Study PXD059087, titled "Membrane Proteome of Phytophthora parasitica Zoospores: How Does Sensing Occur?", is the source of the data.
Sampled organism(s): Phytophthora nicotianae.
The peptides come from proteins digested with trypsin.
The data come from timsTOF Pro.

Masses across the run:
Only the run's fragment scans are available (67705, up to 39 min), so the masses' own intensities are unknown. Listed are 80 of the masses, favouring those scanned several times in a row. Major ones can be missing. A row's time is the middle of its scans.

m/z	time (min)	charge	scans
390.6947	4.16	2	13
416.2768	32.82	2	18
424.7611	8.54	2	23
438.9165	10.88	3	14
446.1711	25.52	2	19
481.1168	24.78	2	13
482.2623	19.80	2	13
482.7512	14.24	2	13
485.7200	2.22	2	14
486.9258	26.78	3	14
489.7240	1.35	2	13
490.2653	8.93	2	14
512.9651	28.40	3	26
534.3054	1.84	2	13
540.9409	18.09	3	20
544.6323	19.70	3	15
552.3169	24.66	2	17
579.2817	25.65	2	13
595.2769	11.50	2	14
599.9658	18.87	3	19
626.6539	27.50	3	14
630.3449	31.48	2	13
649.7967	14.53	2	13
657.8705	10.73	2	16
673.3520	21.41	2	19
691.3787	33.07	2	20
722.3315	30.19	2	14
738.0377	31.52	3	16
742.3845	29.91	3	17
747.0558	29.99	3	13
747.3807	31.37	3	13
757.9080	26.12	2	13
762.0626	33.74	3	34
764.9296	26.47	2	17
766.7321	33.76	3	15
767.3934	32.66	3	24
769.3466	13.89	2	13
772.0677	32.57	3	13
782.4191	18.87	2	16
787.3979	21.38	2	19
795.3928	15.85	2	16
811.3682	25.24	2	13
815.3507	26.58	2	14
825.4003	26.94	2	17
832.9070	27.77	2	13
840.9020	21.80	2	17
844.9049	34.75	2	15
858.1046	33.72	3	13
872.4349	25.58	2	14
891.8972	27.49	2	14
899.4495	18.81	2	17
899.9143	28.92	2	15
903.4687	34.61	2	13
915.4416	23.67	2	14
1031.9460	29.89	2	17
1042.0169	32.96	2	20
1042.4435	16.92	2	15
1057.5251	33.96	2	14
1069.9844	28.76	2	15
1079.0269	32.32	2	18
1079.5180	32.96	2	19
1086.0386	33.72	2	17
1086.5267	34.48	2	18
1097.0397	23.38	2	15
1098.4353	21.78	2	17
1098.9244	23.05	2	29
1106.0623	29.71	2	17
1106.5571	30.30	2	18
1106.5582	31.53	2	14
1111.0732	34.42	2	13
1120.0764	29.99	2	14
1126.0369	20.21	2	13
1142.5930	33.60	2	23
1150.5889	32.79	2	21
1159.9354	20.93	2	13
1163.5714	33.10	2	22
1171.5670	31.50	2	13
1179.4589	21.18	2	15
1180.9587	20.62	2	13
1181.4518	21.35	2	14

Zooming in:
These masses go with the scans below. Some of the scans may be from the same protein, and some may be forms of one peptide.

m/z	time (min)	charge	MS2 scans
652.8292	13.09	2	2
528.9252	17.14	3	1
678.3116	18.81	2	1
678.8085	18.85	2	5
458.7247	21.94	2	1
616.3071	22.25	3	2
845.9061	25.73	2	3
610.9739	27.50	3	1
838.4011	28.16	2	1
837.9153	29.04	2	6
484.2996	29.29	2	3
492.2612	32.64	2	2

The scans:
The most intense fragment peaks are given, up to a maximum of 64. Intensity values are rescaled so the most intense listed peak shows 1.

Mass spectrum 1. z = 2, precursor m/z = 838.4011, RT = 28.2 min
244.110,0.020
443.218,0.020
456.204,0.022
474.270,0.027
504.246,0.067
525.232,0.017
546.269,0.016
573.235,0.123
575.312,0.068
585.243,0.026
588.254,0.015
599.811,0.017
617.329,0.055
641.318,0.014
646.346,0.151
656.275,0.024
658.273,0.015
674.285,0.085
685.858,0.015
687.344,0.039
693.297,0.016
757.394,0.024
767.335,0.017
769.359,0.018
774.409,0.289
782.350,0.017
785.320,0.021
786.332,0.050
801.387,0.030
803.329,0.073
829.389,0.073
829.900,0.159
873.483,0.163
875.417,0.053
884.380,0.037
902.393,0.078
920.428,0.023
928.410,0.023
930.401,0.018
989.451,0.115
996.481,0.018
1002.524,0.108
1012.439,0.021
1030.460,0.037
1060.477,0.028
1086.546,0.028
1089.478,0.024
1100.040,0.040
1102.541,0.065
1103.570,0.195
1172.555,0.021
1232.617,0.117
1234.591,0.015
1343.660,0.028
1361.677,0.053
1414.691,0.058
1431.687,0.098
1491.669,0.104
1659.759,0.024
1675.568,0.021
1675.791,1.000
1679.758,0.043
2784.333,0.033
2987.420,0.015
Sequence: LAEEMINEEIN[Deamidated]DVR
Chance of being right: 85%
Alternatives: none close
Protein: Uncharacterized protein (AM587_10001612, W2MAG5)
Peaks accounted for: b4 = 443.22, y4 = 504.25, y5 = 617.33, b6 = 687.34, b7 = 801.39, p-H2O++ = 829.39, p-NH3++ = 829.90, y7 = 875.42, y8 = 989.45, y9 = 1102.54, b10 = 1172.56, y12 = 1491.67, p = 1675.79

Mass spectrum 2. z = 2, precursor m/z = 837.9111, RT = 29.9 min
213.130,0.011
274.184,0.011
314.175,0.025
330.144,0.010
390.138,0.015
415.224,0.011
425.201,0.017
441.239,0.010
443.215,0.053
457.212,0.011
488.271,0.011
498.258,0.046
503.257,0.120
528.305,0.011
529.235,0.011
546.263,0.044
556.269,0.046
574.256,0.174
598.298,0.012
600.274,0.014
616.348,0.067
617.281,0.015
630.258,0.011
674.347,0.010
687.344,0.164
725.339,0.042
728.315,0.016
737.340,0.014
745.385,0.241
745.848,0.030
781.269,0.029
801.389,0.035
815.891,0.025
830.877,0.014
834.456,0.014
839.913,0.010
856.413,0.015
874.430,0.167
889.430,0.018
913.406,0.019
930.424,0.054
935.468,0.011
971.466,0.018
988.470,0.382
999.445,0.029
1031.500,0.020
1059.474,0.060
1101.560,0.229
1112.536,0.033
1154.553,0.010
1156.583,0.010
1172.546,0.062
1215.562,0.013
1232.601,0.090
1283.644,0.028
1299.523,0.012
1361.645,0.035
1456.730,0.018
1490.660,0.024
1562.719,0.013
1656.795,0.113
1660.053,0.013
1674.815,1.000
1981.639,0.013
Against scan 1, this peptide measures about 0.98 Da lighter. The peaks in common include that scan's b4, b6, b7 and b10. Moved by the same mass: scan 1's y4 to 503.26, y5 to 616.35, y7 to 874.43, y8 to 988.47, y9 to 1101.56.
Sequence: LAEEMINEEINDVR
Chance of being right: 99%
Alternatives: none close
Protein: Uncharacterized protein (AM587_10001612, W2MAG5)
Peaks accounted for: y2 = 274.18, b3 = 314.18, b4-H2O = 425.20, b4 = 443.22, y4 = 503.26, a5 = 546.26, b5 = 574.26, y5 = 616.35, b6 = 687.34, y12-NH3++ = 737.34, y6 = 745.39, y12++ = 745.85, b7 = 801.39, y7-H2O = 856.41, y7 = 874.43, b8-NH3 = 913.41, b8 = 930.42, y8 = 988.47, b9 = 1059.47, y9 = 1101.56, b10-H2O = 1154.55, b10 = 1172.55, y10-NH3 = 1215.56, y10 = 1232.60, y11 = 1361.65, y12 = 1490.66, p = 1674.82

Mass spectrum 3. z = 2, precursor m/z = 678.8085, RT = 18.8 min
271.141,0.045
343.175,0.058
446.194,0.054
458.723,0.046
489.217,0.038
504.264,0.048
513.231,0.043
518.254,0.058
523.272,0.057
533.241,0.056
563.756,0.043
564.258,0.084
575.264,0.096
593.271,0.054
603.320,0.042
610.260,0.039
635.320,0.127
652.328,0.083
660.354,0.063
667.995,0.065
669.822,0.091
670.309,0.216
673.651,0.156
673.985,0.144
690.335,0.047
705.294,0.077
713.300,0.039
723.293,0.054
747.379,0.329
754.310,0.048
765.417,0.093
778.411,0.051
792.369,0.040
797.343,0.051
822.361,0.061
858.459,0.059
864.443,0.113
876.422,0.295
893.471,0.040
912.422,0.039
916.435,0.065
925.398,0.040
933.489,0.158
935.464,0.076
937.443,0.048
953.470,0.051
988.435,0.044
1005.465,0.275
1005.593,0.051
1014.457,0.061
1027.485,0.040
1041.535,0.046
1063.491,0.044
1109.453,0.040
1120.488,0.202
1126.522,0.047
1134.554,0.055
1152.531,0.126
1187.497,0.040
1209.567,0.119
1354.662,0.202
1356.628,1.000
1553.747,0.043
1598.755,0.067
Sequence: unassigned

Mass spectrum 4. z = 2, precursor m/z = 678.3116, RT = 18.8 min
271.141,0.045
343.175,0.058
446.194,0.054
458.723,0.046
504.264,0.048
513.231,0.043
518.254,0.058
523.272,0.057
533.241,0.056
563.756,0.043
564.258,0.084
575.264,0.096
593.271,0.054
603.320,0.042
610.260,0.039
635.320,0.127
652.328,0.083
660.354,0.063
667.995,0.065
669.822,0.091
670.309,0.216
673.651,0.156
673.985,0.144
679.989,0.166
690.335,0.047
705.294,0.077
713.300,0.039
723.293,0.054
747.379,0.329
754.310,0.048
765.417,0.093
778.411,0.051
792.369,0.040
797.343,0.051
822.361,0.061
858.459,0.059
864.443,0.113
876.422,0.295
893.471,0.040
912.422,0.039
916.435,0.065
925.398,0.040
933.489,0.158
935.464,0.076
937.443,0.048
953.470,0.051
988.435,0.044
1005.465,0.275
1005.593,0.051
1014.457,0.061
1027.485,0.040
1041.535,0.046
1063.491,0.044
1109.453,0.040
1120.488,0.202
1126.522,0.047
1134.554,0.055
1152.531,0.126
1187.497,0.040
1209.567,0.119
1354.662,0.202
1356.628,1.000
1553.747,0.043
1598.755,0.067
Sequence: none found

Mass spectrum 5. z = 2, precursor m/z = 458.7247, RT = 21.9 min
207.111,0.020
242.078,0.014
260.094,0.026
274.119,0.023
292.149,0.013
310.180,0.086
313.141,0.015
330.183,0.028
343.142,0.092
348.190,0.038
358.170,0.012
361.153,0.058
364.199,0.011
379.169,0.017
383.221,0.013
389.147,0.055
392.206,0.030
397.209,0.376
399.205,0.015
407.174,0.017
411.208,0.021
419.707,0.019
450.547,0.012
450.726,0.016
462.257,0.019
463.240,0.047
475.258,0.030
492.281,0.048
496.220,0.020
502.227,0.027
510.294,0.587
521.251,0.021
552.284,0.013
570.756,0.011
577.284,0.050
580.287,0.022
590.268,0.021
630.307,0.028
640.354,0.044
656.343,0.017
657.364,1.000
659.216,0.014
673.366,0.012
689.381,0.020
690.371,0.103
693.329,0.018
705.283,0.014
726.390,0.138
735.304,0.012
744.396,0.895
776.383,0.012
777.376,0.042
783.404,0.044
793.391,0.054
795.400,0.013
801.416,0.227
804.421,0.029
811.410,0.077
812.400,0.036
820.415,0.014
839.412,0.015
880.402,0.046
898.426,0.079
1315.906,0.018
Sequence: DGSFLSYK
Chance of being right: 99%
Alternatives: none close
Protein: Uncharacterized protein (AM587_10001612, W2MAG5)
Peaks accounted for: b3-H2O = 242.08, y2 = 310.18, b4-H2O = 389.15, y7-H2O++ = 392.21, y3 = 397.21, y4-H2O = 492.28, b5-H2O = 502.23, y4 = 510.29, y5 = 657.36, y6-H2O = 726.39, y6 = 744.40, y7-H2O = 783.40, y7 = 801.42

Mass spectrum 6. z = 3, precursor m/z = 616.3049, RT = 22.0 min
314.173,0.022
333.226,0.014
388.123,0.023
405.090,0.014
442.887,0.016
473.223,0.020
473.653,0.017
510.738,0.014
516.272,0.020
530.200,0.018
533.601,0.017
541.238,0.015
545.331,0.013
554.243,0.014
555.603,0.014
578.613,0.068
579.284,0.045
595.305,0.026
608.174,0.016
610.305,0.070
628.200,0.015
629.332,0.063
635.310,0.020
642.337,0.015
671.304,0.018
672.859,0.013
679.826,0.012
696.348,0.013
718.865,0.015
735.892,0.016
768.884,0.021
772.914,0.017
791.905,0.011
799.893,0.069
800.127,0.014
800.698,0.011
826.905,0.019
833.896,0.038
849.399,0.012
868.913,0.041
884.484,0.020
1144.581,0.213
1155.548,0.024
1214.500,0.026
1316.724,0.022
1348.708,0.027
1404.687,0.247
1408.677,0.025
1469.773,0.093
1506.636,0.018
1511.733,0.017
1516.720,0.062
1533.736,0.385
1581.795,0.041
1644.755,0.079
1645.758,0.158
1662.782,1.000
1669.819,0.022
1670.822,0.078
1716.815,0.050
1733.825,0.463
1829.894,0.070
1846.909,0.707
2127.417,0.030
Compared with scan 2, the neutral mass is about 172.09 Da heavier. Shared peaks include that scan's b3. Shifted by that mass: that scan's y10 to 1404.69 (y11 here), y11 to 1533.74 (y12 here).
Sequence: LAEEM[Oxidation]INEEINDVRR
Chance of being right: 90%
Alternatives: none close
Protein: Uncharacterized protein (AM587_10001612, W2MAG5)
Peaks accounted for: b3 = 314.17, y14+++ = 578.61, p-H2O+++ = 610.31, y10++ = 629.33, y5-NH3 = 642.34, y9 = 1144.58, y11 = 1404.69, y12-NH3 = 1516.72, y12 = 1533.74, y13-H2O = 1644.76, y13-NH3 = 1645.76, y13 = 1662.78, y14-CH4SO = 1669.82, y14-NH3 = 1716.82, y14 = 1733.83, p = 1846.91

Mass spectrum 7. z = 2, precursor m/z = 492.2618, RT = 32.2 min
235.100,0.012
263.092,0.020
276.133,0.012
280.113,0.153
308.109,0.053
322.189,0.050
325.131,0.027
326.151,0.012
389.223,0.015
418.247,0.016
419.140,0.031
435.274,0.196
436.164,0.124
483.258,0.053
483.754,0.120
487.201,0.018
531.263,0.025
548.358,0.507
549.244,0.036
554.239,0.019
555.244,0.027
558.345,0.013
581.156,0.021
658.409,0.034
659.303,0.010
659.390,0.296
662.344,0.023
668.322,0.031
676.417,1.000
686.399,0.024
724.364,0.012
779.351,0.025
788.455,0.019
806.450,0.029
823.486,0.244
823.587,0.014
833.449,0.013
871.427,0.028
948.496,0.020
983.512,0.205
Sequence: C[Carbamidomethyl]FQLLFR
Chance of being right: 99%
Alternatives: none close
Protein: Uncharacterized protein (AM587_10001612, W2MAG5)
Peaks accounted for: int. FQ = 276.13, a2 = 280.11, b2 = 308.11, y2 = 322.19, int. FQL = 389.22, y3-NH3 = 418.25, b3-NH3 = 419.14, y3 = 435.27, b3 = 436.16, p-H2O++ = 483.26, p-NH3++ = 483.75, y4 = 548.36, y5-NH3 = 659.39, y5 = 676.42, y6 = 823.49, p = 983.51

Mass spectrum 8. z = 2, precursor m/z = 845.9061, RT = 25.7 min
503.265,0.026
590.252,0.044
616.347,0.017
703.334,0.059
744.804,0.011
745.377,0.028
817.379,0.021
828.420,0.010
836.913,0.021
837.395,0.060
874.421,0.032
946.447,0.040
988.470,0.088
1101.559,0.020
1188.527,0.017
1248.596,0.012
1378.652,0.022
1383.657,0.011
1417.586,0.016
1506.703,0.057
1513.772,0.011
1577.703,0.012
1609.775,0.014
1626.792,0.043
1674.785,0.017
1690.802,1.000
Compared with scan 2, this peptide measures about 15.99 Da heavier. Shared peaks include scan 2's y4, y5, y6, y7, y8 and y9. Shifted by that mass: scan 2's b5 to 590.25, b6 to 703.33, b7 to 817.38, b10 to 1188.53, y10 to 1248.60.
Sequence: LAEEM[Oxidation]INEEINDVR
Chance of being right: 99%
Alternatives: none close
Protein: Uncharacterized protein (AM587_10001612, W2MAG5)
Peaks accounted for: y4 = 503.27, b5 = 590.25, y5 = 616.35, b6 = 703.33, y6 = 745.38, b7 = 817.38, p-NH3++ = 837.40, y7 = 874.42, y8 = 988.47, y9 = 1101.56, b10 = 1188.53, y10 = 1248.60, y12 = 1506.70, y13 = 1577.70, p = 1690.80

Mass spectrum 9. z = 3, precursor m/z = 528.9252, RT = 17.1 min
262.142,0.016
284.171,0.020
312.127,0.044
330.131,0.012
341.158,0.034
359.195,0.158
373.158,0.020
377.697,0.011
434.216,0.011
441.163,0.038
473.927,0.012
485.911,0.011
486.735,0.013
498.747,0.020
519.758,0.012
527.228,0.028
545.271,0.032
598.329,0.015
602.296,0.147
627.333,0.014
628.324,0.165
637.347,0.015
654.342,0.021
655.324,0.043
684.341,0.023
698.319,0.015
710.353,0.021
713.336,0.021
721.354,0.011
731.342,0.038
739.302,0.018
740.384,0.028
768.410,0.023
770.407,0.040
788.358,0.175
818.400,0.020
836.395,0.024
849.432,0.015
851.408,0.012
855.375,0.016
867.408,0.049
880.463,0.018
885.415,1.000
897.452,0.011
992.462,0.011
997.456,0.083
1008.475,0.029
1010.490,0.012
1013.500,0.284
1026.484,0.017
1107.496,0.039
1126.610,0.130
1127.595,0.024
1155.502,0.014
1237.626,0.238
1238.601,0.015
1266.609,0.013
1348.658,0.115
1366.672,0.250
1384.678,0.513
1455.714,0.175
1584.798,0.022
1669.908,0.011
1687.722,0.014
Sequence: EAEELKPGEGWPDK
Chance of being right: 99%
Alternatives: none close
Protein: Uncharacterized protein (AM587_10001612, W2MAG5)
Peaks accounted for: y2 = 262.14, b3 = 330.13, y3 = 359.20, b4-H2O = 441.16, y13+++ = 485.91, y9-NH3++ = 498.75, int. PGEGW = 527.23, y4 = 545.27, y5 = 602.30, y11++ = 628.32, y12-NH3++ = 684.34, y6-H2O = 713.34, y6 = 731.34, y7 = 788.36, y8-H2O = 867.41, y8 = 885.42, y9 = 1013.50, y10 = 1126.61, y11-H2O = 1237.63, y11-NH3 = 1238.60, y12-H2O = 1366.67, y12 = 1384.68, y13 = 1455.71

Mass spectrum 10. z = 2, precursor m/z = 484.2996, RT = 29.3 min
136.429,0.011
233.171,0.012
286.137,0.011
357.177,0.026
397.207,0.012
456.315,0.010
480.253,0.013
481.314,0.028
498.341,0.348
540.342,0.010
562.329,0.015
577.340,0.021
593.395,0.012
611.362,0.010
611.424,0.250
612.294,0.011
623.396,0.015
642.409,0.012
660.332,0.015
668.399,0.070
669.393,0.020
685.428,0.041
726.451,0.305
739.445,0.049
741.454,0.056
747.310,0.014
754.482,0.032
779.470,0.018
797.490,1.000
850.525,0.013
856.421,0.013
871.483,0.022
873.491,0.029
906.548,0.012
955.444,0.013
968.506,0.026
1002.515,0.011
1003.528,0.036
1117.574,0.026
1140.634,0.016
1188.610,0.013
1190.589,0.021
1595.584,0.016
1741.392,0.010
Sequence: AVADIPLIR
Chance of being right: 99%
Alternatives: none close
Protein: Uncharacterized protein (AM587_10001612, W2MAG5)
Peaks accounted for: b4 = 357.18, int. ADIP = 397.21, y4-NH3 = 481.31, y4 = 498.34, y5 = 611.42, y6 = 726.45, y7 = 797.49

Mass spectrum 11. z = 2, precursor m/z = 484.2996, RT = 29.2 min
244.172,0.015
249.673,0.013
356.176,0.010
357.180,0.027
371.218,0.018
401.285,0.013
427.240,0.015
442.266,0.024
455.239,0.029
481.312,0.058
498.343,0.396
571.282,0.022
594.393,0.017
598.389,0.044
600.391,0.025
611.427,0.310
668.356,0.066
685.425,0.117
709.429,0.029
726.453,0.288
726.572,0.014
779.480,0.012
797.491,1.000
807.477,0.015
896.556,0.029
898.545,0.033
The same precursor as scan 10 and at about the same time. The peaks in common include scan 10's b4, y4, y5, y6 and y7.
Sequence: AVADIPLIR
Chance of being right: 99%
Alternatives: none close
Protein: Uncharacterized protein (AM587_10001612, W2MAG5)
Peaks accounted for: y4++ = 249.67, b4 = 357.18, y3 = 401.29, y4-NH3 = 481.31, y4 = 498.34, y5-NH3 = 594.39, y5 = 611.43, y6-NH3 = 709.43, y6 = 726.45, y7-H2O = 779.48, y7 = 797.49, y8 = 896.56

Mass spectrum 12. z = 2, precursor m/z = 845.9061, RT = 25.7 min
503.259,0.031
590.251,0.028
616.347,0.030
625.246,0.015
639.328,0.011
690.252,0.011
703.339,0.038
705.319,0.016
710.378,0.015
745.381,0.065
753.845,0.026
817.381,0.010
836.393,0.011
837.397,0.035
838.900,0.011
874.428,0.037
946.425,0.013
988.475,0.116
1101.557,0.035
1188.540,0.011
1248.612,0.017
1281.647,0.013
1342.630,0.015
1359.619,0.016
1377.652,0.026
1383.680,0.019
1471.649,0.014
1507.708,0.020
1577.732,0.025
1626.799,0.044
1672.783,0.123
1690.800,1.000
Same precursor as scan 8 and at about the same time. Shared peaks include that scan's y4, y5, y6, y7, y8, y9, y10 and y13.
Sequence: LAEEM[Oxidation]INEEINDVR
Chance of being right: 99%
Alternatives: none close
Protein: Uncharacterized protein (AM587_10001612, W2MAG5)
Peaks accounted for: y4 = 503.26, b5 = 590.25, y5 = 616.35, b6 = 703.34, y6 = 745.38, y12++ = 753.85, b7 = 817.38, p-NH3++ = 837.40, y7 = 874.43, b8 = 946.43, y8 = 988.48, y9 = 1101.56, b10 = 1188.54, y10 = 1248.61, y11-H2O = 1359.62, y11 = 1377.65, y13 = 1577.73, p = 1690.80

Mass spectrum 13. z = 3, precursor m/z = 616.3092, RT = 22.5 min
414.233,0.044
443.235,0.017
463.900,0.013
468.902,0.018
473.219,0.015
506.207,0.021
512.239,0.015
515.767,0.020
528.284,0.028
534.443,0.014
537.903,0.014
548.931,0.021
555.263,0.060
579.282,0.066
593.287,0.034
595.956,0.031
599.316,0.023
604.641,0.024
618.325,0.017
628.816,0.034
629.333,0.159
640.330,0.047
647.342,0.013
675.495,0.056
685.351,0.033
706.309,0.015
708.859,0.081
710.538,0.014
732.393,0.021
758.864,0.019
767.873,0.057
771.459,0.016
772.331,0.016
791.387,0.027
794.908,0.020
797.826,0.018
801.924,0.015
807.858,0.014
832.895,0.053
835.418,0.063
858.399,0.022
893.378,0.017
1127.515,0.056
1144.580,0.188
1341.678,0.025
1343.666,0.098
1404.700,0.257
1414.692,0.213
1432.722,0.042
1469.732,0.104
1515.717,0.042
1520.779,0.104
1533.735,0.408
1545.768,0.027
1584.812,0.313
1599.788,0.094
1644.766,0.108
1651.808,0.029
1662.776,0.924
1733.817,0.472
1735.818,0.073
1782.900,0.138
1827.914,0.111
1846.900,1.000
Same precursor as scan 6 and at about the same time. Recurring here: scan 6's y9, y10++, y11, y12, y13 and y14.
Sequence: LAEEM[Oxidation]INEEINDVRR
Chance of being right: 90%
Alternatives: none close
Protein: Uncharacterized protein (AM587_10001612, W2MAG5)
Peaks accounted for: y8++ = 515.77, y4-NH3 = 528.28, y10++ = 629.33, y12-NH3++ = 758.86, y14-H2O++ = 858.40, y9 = 1144.58, y11 = 1404.70, y12-CH4SO = 1469.73, y12-H2O = 1515.72, y12 = 1533.74, y13-H2O = 1644.77, y13 = 1662.78, y14 = 1733.82, p = 1846.90

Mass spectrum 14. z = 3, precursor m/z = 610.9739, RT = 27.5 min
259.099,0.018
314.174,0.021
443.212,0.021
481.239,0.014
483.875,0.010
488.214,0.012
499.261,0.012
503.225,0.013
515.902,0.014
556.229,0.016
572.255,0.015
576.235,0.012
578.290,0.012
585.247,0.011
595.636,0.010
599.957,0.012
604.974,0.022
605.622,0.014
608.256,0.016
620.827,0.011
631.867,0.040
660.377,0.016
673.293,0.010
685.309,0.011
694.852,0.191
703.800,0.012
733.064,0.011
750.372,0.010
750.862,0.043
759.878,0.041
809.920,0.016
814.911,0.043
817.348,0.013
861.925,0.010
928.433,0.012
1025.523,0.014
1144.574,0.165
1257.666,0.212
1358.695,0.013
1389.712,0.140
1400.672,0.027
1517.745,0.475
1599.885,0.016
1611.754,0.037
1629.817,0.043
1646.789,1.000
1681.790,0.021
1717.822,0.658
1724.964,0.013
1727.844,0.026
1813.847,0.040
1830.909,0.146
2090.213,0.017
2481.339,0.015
Relative to scan 6, this peptide measures about 15.99 Da lighter. The peaks in common include that scan's b3 and y9. Moved by the same mass: scan 6's y12 to 1517.75, y13 to 1646.79, y14 to 1717.82.
Sequence: LAEEMINEEINDVRR
Chance of being right: 90%
Alternatives: none close
Protein: Uncharacterized protein (AM587_10001612, W2MAG5)
Peaks accounted for: b3 = 314.17, b4 = 443.21, p-H2O+++ = 604.97, y10-NH3++ = 620.83, y11++ = 694.85, y12-H2O++ = 750.37, y12-NH3++ = 750.86, y9 = 1144.57, y10 = 1257.67, y12 = 1517.75, y13 = 1646.79, y14 = 1717.82, p = 1830.91

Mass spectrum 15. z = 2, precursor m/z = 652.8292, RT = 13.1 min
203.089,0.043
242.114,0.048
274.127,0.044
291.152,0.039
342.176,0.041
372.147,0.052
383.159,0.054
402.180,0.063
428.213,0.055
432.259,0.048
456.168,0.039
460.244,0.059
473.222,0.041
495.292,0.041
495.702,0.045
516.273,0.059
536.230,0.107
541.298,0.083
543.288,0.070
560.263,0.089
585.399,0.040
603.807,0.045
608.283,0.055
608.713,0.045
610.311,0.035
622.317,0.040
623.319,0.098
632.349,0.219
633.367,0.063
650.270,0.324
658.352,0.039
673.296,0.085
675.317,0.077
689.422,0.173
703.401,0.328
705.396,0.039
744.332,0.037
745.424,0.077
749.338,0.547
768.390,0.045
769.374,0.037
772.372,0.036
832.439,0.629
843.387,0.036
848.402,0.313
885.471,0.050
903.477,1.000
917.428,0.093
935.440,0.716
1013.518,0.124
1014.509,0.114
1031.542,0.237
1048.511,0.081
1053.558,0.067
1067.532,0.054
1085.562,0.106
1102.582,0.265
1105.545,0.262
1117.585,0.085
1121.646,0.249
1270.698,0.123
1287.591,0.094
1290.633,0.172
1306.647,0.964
Sequence: AMAQAEAAE[Methyl]TAVK
Chance of being right: 80%
Alternatives: none close
Protein: Uncharacterized protein (AM587_10001612, W2MAG5), if the peptide is right
Peaks accounted for: b3 = 274.13, b4 = 402.18, b5 = 473.22, y10++ = 516.27, y11-NH3++ = 543.29, y6 = 632.35, b7 = 673.30, y7 = 703.40, b8 = 744.33, y8 = 832.44, y9-H2O = 885.47, y9 = 903.48, y10-H2O = 1013.52, y10-NH3 = 1014.51, y10 = 1031.54, y11-NH3 = 1085.56, y11 = 1102.58

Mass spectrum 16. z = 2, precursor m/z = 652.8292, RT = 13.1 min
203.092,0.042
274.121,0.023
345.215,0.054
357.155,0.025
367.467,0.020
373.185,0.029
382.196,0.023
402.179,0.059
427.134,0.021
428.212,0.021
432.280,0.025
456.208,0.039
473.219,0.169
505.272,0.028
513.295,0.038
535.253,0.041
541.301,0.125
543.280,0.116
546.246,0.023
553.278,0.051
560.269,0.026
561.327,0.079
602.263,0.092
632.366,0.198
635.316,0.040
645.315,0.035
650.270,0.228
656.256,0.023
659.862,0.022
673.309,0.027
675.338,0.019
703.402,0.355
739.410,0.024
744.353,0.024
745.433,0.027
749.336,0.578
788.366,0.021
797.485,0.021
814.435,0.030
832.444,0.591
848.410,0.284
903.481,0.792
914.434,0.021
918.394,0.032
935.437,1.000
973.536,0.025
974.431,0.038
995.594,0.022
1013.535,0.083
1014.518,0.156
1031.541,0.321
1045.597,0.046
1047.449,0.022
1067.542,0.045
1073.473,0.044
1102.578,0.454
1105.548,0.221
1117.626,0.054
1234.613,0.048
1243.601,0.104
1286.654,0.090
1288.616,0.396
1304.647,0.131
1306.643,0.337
Sequence: none found

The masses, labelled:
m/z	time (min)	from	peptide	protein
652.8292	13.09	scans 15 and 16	AMAQAEAAE[Methyl]TAVK (uncertain)	Uncharacterized protein (W2MAG5), if the peptide is right
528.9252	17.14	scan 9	EAEELKPGEGWPDK	Uncharacterized protein (W2MAG5)
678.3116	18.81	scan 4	unlabelled	-
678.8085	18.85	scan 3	unlabelled	-
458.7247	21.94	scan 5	DGSFLSYK	Uncharacterized protein (W2MAG5)
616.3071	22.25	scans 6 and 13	LAEEM[Oxidation]INEEINDVRR	Uncharacterized protein (W2MAG5)
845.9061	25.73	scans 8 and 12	LAEEM[Oxidation]INEEINDVR	Uncharacterized protein (W2MAG5)
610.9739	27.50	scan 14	LAEEMINEEINDVRR	Uncharacterized protein (W2MAG5)
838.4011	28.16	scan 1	LAEEMINEEIN[Deamidated]DVR	Uncharacterized protein (W2MAG5)
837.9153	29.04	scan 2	LAEEMINEEINDVR	Uncharacterized protein (W2MAG5)
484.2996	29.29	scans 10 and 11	AVADIPLIR	Uncharacterized protein (W2MAG5)
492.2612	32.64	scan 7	C[Carbamidomethyl]FQLLFR	Uncharacterized protein (W2MAG5)

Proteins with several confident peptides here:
- Scans 1, 2, 5, 6, 7, 8, 9, 10, 11, 12, 13 and 14: 6 peptides of Uncharacterized protein (AM587_10001612, W2MAG5). These scans cover residues 71-77, 79-87 and 107-143 of its 213 residues. Scan 15 may belong here too.